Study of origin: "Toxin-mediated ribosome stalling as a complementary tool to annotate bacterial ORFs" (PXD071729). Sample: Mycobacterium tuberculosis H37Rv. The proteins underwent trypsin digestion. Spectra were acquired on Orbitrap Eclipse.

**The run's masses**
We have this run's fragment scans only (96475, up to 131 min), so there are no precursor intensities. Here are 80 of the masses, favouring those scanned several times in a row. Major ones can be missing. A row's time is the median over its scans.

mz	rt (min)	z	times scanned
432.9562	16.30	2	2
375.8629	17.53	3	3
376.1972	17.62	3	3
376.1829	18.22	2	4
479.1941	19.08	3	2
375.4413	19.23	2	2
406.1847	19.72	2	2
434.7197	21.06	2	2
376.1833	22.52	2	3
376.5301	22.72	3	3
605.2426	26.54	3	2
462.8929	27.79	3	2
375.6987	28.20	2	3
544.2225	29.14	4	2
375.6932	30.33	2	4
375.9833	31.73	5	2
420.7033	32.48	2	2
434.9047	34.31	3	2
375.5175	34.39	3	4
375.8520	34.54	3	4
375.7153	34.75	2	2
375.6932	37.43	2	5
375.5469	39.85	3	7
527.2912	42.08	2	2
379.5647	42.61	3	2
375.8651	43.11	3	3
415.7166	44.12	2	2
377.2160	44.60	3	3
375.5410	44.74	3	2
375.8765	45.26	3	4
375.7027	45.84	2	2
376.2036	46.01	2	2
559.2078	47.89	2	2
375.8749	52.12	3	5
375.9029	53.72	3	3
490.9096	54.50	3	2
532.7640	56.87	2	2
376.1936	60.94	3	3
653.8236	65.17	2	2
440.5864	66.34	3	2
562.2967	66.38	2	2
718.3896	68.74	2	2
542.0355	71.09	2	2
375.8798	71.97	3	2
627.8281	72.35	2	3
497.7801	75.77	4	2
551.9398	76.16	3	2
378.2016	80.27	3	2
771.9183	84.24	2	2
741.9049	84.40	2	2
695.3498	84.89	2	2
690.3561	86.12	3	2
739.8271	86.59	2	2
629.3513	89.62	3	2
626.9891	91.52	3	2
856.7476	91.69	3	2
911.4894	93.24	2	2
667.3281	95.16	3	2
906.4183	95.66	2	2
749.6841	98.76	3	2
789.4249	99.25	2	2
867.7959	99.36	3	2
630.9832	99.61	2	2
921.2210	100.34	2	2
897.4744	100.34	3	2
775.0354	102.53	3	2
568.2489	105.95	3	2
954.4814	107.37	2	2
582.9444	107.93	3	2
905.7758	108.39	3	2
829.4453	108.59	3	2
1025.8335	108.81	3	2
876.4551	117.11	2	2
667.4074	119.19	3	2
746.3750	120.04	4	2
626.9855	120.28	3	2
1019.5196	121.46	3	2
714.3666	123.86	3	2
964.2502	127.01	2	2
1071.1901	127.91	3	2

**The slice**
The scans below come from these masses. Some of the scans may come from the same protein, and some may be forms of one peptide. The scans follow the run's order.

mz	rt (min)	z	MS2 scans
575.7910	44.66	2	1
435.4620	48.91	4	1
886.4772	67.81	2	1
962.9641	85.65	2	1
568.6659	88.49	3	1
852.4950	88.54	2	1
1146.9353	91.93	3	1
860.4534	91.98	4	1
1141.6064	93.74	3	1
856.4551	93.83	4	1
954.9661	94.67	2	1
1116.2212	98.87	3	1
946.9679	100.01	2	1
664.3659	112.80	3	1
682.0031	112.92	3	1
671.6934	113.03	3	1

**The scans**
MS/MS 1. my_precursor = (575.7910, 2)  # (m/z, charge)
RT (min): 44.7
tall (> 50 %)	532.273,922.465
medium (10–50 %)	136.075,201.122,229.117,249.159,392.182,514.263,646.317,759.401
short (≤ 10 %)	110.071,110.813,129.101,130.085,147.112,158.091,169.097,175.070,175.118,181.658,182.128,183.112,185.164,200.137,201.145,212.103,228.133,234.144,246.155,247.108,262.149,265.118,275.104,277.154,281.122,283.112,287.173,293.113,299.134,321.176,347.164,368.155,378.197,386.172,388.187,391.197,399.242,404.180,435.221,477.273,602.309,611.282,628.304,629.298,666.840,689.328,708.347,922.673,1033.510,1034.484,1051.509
Rank 1: VEYLNPGGSSK - almost certain
Peak assignments:
y1-H2O: 129.101
y1-NH3: 130.085
immonium Y: 136.075
y1: 147.112
internal-SS: 175.070
a2: 201.122
internal-NP: 212.103
internal-LN: 228.133
b2: 229.117
y2: 234.144
internal-YL-CO: 249.159
internal-EY-CO: 265.118
internal-EY-H2O: 275.104
internal-YL: 277.154
internal-EY: 293.113
internal-PGGS: 299.134
y3: 321.176
y4: 378.197
internal-YLN: 391.197
b3: 392.182
y5: 435.221
y6-H2O: 514.263
y6: 532.273
y7-H2O: 628.304
y7: 646.317
y8: 759.401
y9: 922.465
y10-NH3: 1034.484
y10: 1051.509

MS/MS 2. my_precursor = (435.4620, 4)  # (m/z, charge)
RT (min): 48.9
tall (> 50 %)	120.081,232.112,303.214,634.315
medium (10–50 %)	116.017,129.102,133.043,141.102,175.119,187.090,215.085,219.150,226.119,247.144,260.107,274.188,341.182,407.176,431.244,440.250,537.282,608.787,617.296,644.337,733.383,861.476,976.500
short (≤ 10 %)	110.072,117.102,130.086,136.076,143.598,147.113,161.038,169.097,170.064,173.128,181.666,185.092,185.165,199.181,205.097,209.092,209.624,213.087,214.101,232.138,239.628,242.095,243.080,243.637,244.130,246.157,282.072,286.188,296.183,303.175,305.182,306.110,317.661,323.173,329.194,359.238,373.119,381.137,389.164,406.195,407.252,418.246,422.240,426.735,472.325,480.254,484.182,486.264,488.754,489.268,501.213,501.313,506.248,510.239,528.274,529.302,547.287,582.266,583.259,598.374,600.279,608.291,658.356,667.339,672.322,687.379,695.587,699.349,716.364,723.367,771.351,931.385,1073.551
Rank 1: C(cam)VFVC(cam)PDKVSEDKR - almost certain
Peak assignments:
immonium F: 120.081
a1: 133.043
y2-NH3++: 143.598
y1: 175.119
internal-PD-CO: 185.092
y3++: 209.624
internal-PD: 213.087
internal-VF-CO: 219.150
a2: 232.112
b2-H2O: 242.095
internal-DK: 244.130
internal-VF: 247.144
b2: 260.107
y2-NH3: 286.188
y2: 303.214
y5++: 317.661
internal-PDK: 341.182
internal-C(cam)PD: 373.119
b3-H2O: 389.164
b3: 407.176
y3: 418.246
y7-H2O++: 422.240
y7++: 431.244
internal-PDKV: 440.250
y8++: 488.754
internal-C(cam)PDK: 501.213
b4: 506.248
y9-H2O++: 528.274
y9++: 537.282
y4: 547.287
y10-H2O++: 608.291
y10-NH3++: 608.787
y10++: 617.296
y5: 634.315
y6-NH3: 716.364
y6: 733.383
y7: 861.476
y8: 976.500
y9: 1073.551

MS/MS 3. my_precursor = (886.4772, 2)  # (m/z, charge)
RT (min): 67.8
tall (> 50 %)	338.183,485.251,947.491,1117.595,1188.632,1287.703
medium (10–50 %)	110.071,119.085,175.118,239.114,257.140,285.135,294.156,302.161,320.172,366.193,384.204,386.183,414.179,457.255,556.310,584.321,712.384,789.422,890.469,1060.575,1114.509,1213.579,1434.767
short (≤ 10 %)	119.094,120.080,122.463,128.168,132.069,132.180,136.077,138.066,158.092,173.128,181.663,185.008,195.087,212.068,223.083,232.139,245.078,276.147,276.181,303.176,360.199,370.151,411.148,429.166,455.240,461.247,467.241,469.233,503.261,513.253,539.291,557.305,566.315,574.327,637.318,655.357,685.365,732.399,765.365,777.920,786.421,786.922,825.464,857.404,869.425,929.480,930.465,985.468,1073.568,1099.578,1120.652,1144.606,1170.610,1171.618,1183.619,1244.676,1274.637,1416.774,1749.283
Rank 1: VTHFVAGIGTGGTITGAGR - almost certain
Peak assignments:
immonium H: 110.071
immonium F: 120.080
y1-NH3: 158.092
a2: 173.128
y1: 175.118
y2: 232.139
internal-TH: 239.114
internal-HF-CO: 257.140
internal-HF: 285.135
y3: 303.176
b3-H2O: 320.172
b3: 338.183
y4: 360.199
internal-HFV: 384.204
internal-THF: 386.183
internal-HFVA: 455.240
a4: 457.255
y5: 461.247
b4-H2O: 467.241
b4: 485.251
y6-NH3: 557.305
b5-H2O: 566.315
y6: 574.327
b5: 584.321
b6: 655.357
b7: 712.384
y8: 732.399
y17++: 786.421
y17++ iso1: 786.922
y9: 789.422
b8: 825.464
y10: 890.469
y11-H2O: 929.480
y11-NH3: 930.465
y11: 947.491
y12: 1060.575
y13-H2O: 1099.578
y13: 1117.595
y14-NH3: 1171.618
y14: 1188.632
y15: 1287.703
y16-H2O: 1416.774
y16: 1434.767

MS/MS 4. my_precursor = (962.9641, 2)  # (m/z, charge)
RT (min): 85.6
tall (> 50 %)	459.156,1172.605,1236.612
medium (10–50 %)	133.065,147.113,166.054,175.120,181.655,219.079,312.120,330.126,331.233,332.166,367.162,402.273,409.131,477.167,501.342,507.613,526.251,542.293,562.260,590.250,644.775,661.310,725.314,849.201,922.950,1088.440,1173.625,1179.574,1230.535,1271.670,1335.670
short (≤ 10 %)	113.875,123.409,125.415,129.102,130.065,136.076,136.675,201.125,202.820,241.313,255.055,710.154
Rank 1: EEAM(ox)LVGGSC(cam)GM(ox)AVVAALK - almost certain
Peak assignments:
y1-H2O: 129.102
y1: 147.113
internal-AM(ox): 219.079
b3-H2O: 312.120
b3: 330.126
y3: 331.233
internal-AM(ox)L: 332.166
y4: 402.273
b4-H2O: 459.156
b4: 477.167
y5: 501.342
b5-CH4SO: 526.251
b5: 590.250
y13-CH4SO: 1172.605
y12: 1179.574
y13: 1236.612
y14-CH4SO: 1271.670
y14: 1335.670

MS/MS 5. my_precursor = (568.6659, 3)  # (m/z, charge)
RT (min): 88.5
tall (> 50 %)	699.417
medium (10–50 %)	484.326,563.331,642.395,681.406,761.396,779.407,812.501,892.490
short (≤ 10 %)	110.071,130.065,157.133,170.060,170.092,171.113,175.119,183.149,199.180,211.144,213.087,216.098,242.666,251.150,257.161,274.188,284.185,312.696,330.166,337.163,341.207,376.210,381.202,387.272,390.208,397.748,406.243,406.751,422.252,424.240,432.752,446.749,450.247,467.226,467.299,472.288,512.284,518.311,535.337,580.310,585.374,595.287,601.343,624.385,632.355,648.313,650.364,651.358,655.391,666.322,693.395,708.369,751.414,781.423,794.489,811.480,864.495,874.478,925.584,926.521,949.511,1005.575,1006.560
Rank 1: IAQHISELIGGTPLVR - almost certain
Peak assignments:
immonium H: 110.071
a2: 157.133
internal-IG: 171.113
y1: 175.119
internal-PL-CO: 183.149
internal-PL: 211.144
internal-GGT: 216.098
y4++: 242.666
internal-HI: 251.150
y2-NH3: 257.161
y2: 274.188
y5-H2O++: 284.185
y6-H2O++: 312.696
internal-ISE: 330.166
internal-AQH: 337.163
y7-H2O++: 341.207
b7-H2O++: 381.202
y3: 387.272
b7++: 390.208
y8-H2O++: 397.748
y8++: 406.751
a4: 422.252
b8++: 446.749
b4: 450.247
internal-HISE: 467.226
y4-NH3: 467.299
y4: 484.326
a5: 535.337
b5: 563.331
y5: 585.374
y6-H2O: 624.385
b6-H2O: 632.355
y6: 642.395
b6: 650.364
y7-H2O: 681.406
y7: 699.417
a7: 751.414
b7-H2O: 761.396
b7: 779.407
y8-H2O: 794.489
y8: 812.501
a8: 864.495
b8-H2O: 874.478
b8: 892.490
y9: 925.584
b9: 1005.575

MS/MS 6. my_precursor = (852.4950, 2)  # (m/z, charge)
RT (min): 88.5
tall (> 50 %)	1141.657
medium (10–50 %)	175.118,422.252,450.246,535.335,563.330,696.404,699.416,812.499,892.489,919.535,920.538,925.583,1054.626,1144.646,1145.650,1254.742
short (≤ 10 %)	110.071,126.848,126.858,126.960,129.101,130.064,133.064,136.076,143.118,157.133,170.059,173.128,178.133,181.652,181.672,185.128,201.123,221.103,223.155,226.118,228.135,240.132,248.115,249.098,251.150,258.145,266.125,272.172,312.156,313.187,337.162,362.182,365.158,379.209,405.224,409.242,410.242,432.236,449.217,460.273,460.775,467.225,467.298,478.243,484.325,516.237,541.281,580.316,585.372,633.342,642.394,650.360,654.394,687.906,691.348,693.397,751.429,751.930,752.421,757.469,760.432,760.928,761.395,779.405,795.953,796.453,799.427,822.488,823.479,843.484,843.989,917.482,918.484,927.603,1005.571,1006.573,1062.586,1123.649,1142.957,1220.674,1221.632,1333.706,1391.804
Same neutral mass as scan 5, at another charge and at about the same time. Shared peaks include scan 5's b9, y1, y4, y5, y6, y7, y8 and y9.
Rank 1: IAQHISELIGGTPLVR - almost certain
Peak assignments:
immonium H: 110.071
a2: 157.133
y1: 175.118
b2: 185.128
internal-HI-CO: 223.155
internal-IGG: 228.135
internal-HI: 251.150
internal-QH: 266.125
b3: 313.187
internal-AQH: 337.162
internal-QHI: 379.209
a4: 422.252
b4-H2O: 432.236
b4: 450.246
internal-HISE: 467.225
y4-NH3: 467.298
y4: 484.325
a5: 535.335
b5: 563.330
y5: 585.372
b6-NH3: 633.342
y6: 642.394
b6: 650.360
y13++: 696.404
y7: 699.416
y14-H2O++: 751.429
y14-H2O++ iso1: 751.930
y14++: 760.432
y14++ iso1: 760.928
b7-H2O: 761.395
b7: 779.405
y15++: 795.953
y8: 812.499
parent-H2O++: 843.484
parent-NH3++: 843.989
b8: 892.489
y9: 925.583
b9: 1005.571
b9 iso1: 1006.573
y10: 1054.626
b10: 1062.586
y11-H2O: 1123.649
y11: 1141.657
b12: 1220.674
y12: 1254.742
y13: 1391.804
Looks chimeric with: TVGLGMPQPPAPTLAPR [z=2] - b2 201.123, b3 258.145, y2 272.172, y6 654.394, y8 822.488, y9 919.535, y11 1144.646

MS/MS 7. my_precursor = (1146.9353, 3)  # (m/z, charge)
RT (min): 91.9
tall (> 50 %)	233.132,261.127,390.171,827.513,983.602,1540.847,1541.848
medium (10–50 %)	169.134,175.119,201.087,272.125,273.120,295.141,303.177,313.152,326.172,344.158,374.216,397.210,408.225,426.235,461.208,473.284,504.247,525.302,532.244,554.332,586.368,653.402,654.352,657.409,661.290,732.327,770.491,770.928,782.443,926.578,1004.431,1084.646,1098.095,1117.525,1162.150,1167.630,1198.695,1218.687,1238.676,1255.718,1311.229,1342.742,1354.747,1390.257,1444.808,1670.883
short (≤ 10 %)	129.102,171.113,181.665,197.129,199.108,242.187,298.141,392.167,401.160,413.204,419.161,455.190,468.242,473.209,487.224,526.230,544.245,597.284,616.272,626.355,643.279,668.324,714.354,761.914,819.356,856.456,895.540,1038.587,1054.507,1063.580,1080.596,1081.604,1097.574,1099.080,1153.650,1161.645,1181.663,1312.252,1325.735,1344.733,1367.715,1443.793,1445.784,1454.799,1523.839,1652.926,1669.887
Rank 1: M(ox)IEAAEASGQLKPGGTIVEPTSGNTGVGLALVAQR - almost certain
Peak assignments:
internal-GL: 171.113
y1: 175.119
b2-CH4SO: 197.129
internal-PT: 199.108
internal-EA: 201.087
a2: 233.132
internal-LK: 242.187
b2: 261.127
internal-EAA: 272.125
internal-SGQ: 273.120
y2: 303.177
internal-PGGT: 313.152
b3-CH4SO: 326.172
internal-ASGQ: 344.158
y3: 374.216
b3: 390.171
b4-CH4SO: 397.210
internal-PGGTI: 426.235
b4: 461.208
y4: 473.284
a5: 504.247
internal-PGGTIV: 525.302
b5: 532.244
y5: 586.368
b6-H2O: 643.279
y6: 657.409
b6: 661.290
b7-CH4SO: 668.324
b7: 732.327
y16-H2O++: 761.914
y7: 770.491
y16++: 770.928
b8: 819.356
y8: 827.513
y9: 926.578
y10: 983.602
b10: 1004.431
y11: 1084.646
b11: 1117.525
y24++: 1161.645
y12-NH3: 1181.663
y12: 1198.695
y13-NH3: 1238.676
y13: 1255.718
y14-NH3: 1325.735
y14: 1342.742
y15: 1443.793
y15 iso1: 1444.808
y30-NH3++: 1445.784
y16: 1540.847
y16 iso1: 1541.848
y17: 1669.887
y17 iso1: 1670.883

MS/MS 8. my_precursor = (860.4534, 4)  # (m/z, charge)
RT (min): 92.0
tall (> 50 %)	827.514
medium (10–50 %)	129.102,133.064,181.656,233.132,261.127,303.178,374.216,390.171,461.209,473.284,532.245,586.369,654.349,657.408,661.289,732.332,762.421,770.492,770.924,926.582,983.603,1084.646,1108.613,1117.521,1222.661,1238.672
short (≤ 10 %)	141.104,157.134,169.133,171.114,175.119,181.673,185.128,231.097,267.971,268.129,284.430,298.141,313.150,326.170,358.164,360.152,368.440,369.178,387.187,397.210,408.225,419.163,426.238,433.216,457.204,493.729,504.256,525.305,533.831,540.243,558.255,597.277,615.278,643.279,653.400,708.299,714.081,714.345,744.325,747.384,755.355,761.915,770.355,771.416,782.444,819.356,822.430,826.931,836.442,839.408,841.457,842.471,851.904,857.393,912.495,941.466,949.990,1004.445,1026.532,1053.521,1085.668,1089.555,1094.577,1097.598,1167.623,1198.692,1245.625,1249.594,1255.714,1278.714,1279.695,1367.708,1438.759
Same neutral mass as scan 7, in a different charge state and at about the same time. The peaks in common include that scan's y7, y8, y9, y10, y11, y12, y13 and y16++.
Rank 1: M(ox)IEAAEASGQLKPGGTIVEPTSGNTGVGLALVAQR - almost certain
Peak assignments:
internal-LA-CO: 157.134
internal-GL: 171.114
y1: 175.119
internal-LA: 185.128
a2: 233.132
b2: 261.127
y2: 303.178
internal-PGGT: 313.150
b3-CH4SO: 326.170
internal-TSGN: 360.152
y3: 374.216
b3: 390.171
b4-CH4SO: 397.210
internal-PGGTI: 426.238
a4: 433.216
internal-PTSGN: 457.204
b4: 461.209
y4: 473.284
internal-PGGTIV: 525.305
b5: 532.245
internal-PTSGNT: 558.255
y5: 586.369
b6-H2O: 643.279
y6: 657.408
b6: 661.289
b7: 732.332
b8-CH4SO: 755.355
y16-H2O++: 761.915
y16-NH3++: 762.421
y7: 770.492
y16++: 770.924
b8: 819.356
b17-H2O++: 826.931
y8: 827.514
y9: 926.582
b19-NH3++: 941.466
b19++: 949.990
y10: 983.603
b10: 1004.445
b11-CH4SO: 1053.521
y11: 1084.646
y23++: 1097.598
b11: 1117.521
y12: 1198.692
b12: 1245.625
y13: 1255.714

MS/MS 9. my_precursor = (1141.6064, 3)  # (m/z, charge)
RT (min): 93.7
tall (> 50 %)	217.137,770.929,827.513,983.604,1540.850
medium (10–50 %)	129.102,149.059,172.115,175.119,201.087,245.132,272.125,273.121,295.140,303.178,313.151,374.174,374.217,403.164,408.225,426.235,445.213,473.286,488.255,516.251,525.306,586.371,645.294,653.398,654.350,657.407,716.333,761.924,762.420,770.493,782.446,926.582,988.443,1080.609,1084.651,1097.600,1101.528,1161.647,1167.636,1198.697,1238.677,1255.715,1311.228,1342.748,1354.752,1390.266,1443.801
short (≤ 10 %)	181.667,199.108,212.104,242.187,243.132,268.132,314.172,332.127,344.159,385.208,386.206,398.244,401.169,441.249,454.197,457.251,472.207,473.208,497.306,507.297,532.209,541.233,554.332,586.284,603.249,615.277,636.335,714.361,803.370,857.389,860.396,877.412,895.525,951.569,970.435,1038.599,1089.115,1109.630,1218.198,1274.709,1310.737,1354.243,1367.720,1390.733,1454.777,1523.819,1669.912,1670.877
Compared with scan 7, this peptide measures about 15.99 Da lighter. Recurring here: that scan's y11, y12, y13, y14, y15, y16, y16++ and y24++. Shifted by that mass: that scan's b3 to 374.174, b4 to 445.213, b5 to 516.251, b6 to 645.294, b7 to 716.333.
Rank 1: MIEAAEASGQLKPGGTIVEPTSGNTGVGLALVAQR - almost certain
Peak assignments:
y1: 175.119
internal-PT: 199.108
internal-EA: 201.087
internal-PGG: 212.104
a2: 217.137
internal-LK: 242.187
b2: 245.132
internal-EAA: 272.125
internal-SGQ: 273.121
y2: 303.178
internal-PGGT: 313.151
internal-IEA: 314.172
internal-ASGQ: 344.159
b3: 374.174
y3: 374.217
internal-IEAA: 385.208
internal-SGQL: 386.206
internal-EAAE: 401.169
internal-PGGTI: 426.235
b4: 445.213
y4: 473.286
a5: 488.255
b5: 516.251
internal-PGGTIV: 525.306
y5: 586.371
b6: 645.294
y6: 657.407
b7: 716.333
y16-H2O++: 761.924
y16-NH3++: 762.420
y7: 770.493
y16++: 770.929
b8: 803.370
y8: 827.513
y9: 926.582
b10-H2O: 970.435
y10: 983.604
b10: 988.443
y11: 1084.651
y23++: 1097.600
b11: 1101.528
y24++: 1161.647
y12: 1198.697
y25++: 1218.198
y13: 1255.715
y27++: 1310.737
y27++ iso1: 1311.228
y14: 1342.748
y28++: 1354.243
y28++ iso1: 1354.752
y15: 1443.801
y16-NH3: 1523.819
y16: 1540.850

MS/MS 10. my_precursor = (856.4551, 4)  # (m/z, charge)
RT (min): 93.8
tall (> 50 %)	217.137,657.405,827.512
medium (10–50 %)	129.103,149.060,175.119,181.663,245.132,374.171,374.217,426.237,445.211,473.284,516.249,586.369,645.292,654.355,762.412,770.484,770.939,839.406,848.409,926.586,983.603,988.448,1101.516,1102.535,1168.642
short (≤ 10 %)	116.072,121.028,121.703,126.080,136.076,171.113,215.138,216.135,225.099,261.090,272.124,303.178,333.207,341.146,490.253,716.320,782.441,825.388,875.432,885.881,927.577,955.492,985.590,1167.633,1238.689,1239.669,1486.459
Same neutral mass as scan 9, in a different charge state and at about the same time. Recurring here: that scan's y4, y5, y6, y7, y8, y9, y10 and y16++.
Rank 1: MIEAAEASGQLKPGGTIVEPTSGNTGVGLALVAQR - almost certain
Peak assignments:
internal-GL: 171.113
y1: 175.119
internal-TI: 215.138
a2: 217.137
b2: 245.132
internal-EAA: 272.124
y2: 303.178
b3: 374.171
y3: 374.217
internal-PGGTI: 426.237
b4: 445.211
y4: 473.284
b5: 516.249
y5: 586.369
b6: 645.292
y6: 657.405
b7: 716.320
y16-NH3++: 762.412
y7: 770.484
y16++: 770.939
y8: 827.512
y9: 926.586
y10: 983.603
b10: 988.448
b11: 1101.516
y13-NH3: 1238.689

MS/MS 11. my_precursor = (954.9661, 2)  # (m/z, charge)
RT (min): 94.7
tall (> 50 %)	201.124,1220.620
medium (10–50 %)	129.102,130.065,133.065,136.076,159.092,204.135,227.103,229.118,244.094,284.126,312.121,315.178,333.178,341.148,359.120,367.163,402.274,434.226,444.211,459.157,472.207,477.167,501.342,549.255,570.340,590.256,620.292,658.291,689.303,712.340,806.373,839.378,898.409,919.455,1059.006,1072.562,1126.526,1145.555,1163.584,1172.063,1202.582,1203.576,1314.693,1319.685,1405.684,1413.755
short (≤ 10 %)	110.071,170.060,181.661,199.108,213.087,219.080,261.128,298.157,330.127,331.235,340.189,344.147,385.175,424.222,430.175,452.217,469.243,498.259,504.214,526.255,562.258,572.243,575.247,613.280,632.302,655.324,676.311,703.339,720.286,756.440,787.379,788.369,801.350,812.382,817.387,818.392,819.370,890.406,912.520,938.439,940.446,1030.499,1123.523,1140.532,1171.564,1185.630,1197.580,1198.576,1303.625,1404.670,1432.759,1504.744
Relative to scan 4, this peptide measures about 16.00 Da lighter. Recurring here: that scan's b3, b4, b5, y3, y4 and y5. Shifted by that mass: that scan's y12 to 1163.584, y13 to 1220.620, y14 to 1319.685.
Rank 1: EEAM(ox)LVGGSC(cam)GMAVVAALK - almost certain
Peak assignments:
y1-H2O: 129.102
b3-H2O: 312.121
b3: 330.127
y3: 331.235
y4: 402.274
b4-H2O: 459.157
b4: 477.167
y5: 501.342
b5-CH4SO: 526.255
a5: 562.258
b5-H2O: 572.243
b5: 590.256
b9: 890.406
y12: 1163.584
y13-NH3: 1203.576
y13: 1220.620
y14: 1319.685
y15: 1432.759

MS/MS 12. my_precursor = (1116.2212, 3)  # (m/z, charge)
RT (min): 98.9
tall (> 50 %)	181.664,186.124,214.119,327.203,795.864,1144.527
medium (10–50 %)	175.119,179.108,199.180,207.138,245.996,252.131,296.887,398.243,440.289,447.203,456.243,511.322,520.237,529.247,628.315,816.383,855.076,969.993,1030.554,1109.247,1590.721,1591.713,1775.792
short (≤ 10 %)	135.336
Rank 1: NVLIAYGAEVVVC(cam)PTAVPPHDPASYYSVSDR - highly likely
Peak assignments:
y1: 175.119
a2: 186.124
b2: 214.119
b3: 327.203
b4: 440.289
internal-PPHD: 447.203
b5: 511.322
y14++: 795.864
b10: 1030.554
y10: 1144.527
y14: 1590.721
y14 iso1: 1591.713

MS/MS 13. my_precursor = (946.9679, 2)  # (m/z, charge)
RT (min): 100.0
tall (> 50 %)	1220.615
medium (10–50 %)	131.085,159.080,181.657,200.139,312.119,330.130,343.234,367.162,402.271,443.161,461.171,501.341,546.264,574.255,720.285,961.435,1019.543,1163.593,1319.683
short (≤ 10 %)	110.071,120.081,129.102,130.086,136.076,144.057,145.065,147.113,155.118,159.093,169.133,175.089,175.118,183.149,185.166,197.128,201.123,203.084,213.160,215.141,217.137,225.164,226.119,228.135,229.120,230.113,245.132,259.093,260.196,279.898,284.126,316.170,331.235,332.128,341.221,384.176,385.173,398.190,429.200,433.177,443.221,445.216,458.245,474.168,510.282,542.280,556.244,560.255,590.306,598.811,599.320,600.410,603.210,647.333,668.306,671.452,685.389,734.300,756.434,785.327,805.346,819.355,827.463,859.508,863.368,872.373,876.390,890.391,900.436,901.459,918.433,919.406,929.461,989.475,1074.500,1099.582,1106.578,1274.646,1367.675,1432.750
Against scan 11, the neutral mass is about 16.00 Da lighter. Shared peaks include that scan's b3, y3, y4, y5, y12, y13 and y14. Moved by the same mass: that scan's b4 to 461.171, b5 to 574.255.
Rank 1: EEAMLVGGSC(cam)GMAVVAALK - almost certain
Peak assignments:
y1-H2O: 129.102
y1-NH3: 130.086
y1: 147.113
internal-AM-CO: 175.089
internal-LV-CO: 185.166
internal-AM: 203.084
internal-LV: 213.160
internal-ML-CO: 217.137
internal-ML: 245.132
b2: 259.093
y2: 260.196
b3-H2O: 312.119
internal-AML: 316.170
b3: 330.130
y3: 331.235
internal-EAM: 332.128
internal-AVVA: 341.221
y4: 402.271
a4: 433.177
b4-H2O: 443.161
internal-EAML: 445.216
b4: 461.171
y5: 501.341
a5: 546.264
b5-H2O: 556.244
b5: 574.255
y6: 600.410
y7: 671.452
y9: 859.508
y10: 1019.543
y11: 1106.578
y12: 1163.593
y13: 1220.615
y14: 1319.683

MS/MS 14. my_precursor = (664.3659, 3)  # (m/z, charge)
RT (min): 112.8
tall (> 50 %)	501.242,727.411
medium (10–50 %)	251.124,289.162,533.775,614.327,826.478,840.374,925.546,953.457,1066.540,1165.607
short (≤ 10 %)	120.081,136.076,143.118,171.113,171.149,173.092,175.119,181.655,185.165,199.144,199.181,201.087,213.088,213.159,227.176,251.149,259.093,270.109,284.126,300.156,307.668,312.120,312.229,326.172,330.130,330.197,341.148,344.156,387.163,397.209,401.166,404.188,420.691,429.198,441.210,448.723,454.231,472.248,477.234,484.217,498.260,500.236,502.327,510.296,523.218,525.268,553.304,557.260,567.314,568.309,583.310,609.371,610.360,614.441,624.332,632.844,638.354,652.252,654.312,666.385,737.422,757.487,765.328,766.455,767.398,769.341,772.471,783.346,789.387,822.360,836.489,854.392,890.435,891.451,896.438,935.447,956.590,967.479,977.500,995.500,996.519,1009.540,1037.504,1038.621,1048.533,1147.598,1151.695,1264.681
Rank 1: VAEEAGPDALIVVLLPDGGR - almost certain
Peak assignments:
a2: 143.118
b2: 171.113
internal-VV-CO: 171.149
internal-AE-CO: 173.092
y1: 175.119
internal-IV-CO: 185.165
internal-VV: 199.144
internal-LI-CO: 199.181
internal-AE: 201.087
internal-PD: 213.088
internal-IV: 213.159
internal-LI: 227.176
y5++: 251.124
internal-EE: 259.093
internal-GPD: 270.109
internal-PDA: 284.126
y3: 289.162
b3: 300.156
y6++: 307.668
internal-AEE-H2O: 312.120
internal-IVV: 312.229
internal-LPD: 326.172
internal-AEE: 330.130
internal-AGPD: 341.148
y4-NH3: 387.163
internal-PDAL: 397.209
internal-AEEA: 401.166
y4: 404.188
b4: 429.198
y5-NH3: 484.217
b5: 500.236
y5: 501.242
internal-PDALI: 510.296
b6: 557.260
y6: 614.327
b7: 654.312
y7: 727.411
y15-H2O++: 737.422
b8: 769.341
b9-H2O: 822.360
y8: 826.478
b9: 840.374
y9: 925.546
b10-H2O: 935.447
b10: 953.457
y10: 1038.621
b11-H2O: 1048.533
b11: 1066.540
b12-H2O: 1147.598
b12: 1165.607
b13: 1264.681

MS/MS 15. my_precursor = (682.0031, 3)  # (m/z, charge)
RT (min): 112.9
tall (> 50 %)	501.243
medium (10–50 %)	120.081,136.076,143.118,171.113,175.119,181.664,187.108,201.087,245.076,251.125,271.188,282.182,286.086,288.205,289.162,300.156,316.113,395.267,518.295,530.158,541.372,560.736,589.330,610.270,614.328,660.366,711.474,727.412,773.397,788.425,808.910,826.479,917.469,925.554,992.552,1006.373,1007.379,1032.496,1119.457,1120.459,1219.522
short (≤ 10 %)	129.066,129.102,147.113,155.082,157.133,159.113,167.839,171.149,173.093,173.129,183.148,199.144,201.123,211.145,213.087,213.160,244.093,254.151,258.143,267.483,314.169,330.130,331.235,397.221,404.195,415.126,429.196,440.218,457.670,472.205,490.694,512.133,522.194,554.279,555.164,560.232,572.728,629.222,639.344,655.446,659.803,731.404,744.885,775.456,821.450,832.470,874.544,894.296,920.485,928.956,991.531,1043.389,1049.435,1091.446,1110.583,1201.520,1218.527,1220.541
Compared with scan 14, this peptide measures about 52.91 Da heavier. The peaks in common include that scan's y3, y4, y5, y5++, y6, y7, y8 and y9. Moved by the same mass: scan 14's b10 to 1006.373, b11 to 1119.457, b12 to 1218.527.
Rank 1: VAEEAGPDALIVVLLPDGGR and an iron(III) ion in place of three protons (+52.911 Da), position not fixed by the fragments - highly likely
Peak assignments:
a2: 143.118
b2: 171.113
y1: 175.119
y5++: 251.125
y3: 289.162
b3: 300.156
internal-AEE: 330.130
y4: 404.195
b4: 429.196
y5: 501.243
y6: 614.328
y7: 727.412
y8: 826.479
y9: 925.554
b10: 1006.373
b11: 1119.457
b11 iso1: 1120.459
b12: 1218.527
b12 iso1: 1219.522

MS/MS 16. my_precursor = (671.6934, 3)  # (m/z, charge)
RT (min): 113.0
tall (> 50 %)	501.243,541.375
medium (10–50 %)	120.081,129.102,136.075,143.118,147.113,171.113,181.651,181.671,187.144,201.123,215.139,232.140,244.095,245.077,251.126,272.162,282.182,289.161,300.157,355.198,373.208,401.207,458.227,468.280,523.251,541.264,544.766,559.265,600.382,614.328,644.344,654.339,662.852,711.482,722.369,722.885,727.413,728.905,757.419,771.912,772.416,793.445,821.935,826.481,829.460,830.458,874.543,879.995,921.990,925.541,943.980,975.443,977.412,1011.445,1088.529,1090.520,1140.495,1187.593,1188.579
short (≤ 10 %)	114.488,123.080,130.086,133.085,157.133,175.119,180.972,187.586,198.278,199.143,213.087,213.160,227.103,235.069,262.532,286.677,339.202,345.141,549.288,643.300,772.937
Compared with scan 14, the neutral mass is about 21.98 Da heavier. The peaks in common include scan 14's y1, y3, y5, y5++, y6, y7, y8 and y9. Shifted by that mass: that scan's b10 to 975.443, b11 to 1088.529, b12 to 1187.593.
Rank 1: VAEEAGPDALIVVLLPDGGR and a sodium ion in place of a proton (+21.982 Da), position not fixed by the fragments - highly likely
Peak assignments:
a2: 143.118
b2: 171.113
y1: 175.119
y2: 232.140
y5++: 251.126
a3: 272.162
y3: 289.161
b3: 300.157
y7-H2O++: 355.198
y5: 501.243
y6: 614.328
y7: 727.413
y14++: 728.905
y15++: 757.419
y8: 826.481
y18++: 921.990
y9: 925.541
b10: 975.443
b11: 1088.529
b12: 1187.593

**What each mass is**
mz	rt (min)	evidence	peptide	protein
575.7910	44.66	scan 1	VEYLNPGGSSK	cbs
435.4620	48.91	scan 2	C(cam)VFVC(cam)PDKVSEDKR	cbs
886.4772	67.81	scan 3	VTHFVAGIGTGGTITGAGR	cbs
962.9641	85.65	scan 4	EEAM(ox)LVGGSC(cam)GM(ox)AVVAALK	cbs
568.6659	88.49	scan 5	IAQHISELIGGTPLVR	cbs
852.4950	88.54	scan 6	IAQHISELIGGTPLVR	cbs
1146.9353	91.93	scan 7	M(ox)IEAAEASGQLKPGGTIVEPTSGNTGVGLALVAQR	cbs
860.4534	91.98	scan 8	M(ox)IEAAEASGQLKPGGTIVEPTSGNTGVGLALVAQR	cbs
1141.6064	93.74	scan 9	MIEAAEASGQLKPGGTIVEPTSGNTGVGLALVAQR	cbs
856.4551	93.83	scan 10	MIEAAEASGQLKPGGTIVEPTSGNTGVGLALVAQR	cbs
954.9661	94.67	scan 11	EEAM(ox)LVGGSC(cam)GMAVVAALK	cbs
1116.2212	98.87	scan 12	NVLIAYGAEVVVC(cam)PTAVPPHDPASYYSVSDR	cbs
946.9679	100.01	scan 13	EEAMLVGGSC(cam)GMAVVAALK	cbs
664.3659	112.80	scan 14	VAEEAGPDALIVVLLPDGGR	cbs
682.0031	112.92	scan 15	VAEEAGPDALIVVLLPDGGR with an iron(III) ion in place of three protons (+52.911 Da); the site is not settled	cbs
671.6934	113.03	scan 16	VAEEAGPDALIVVLLPDGGR plus a sodium ion in place of a proton (+21.982 Da), site not determined	cbs

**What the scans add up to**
- Scans 1, 2, 3, 4, 5, 6, 7, 8, 9, 10, 11, 12, 13, 14, 15 and 16: 8 peptides of Probable cystathionine beta-synthase Rv1077 (cbs, P9WP51). These scans cover residues 3-18, 34-44, 51-85, 90-134, 173-191 and 261-299 of its 464 residues.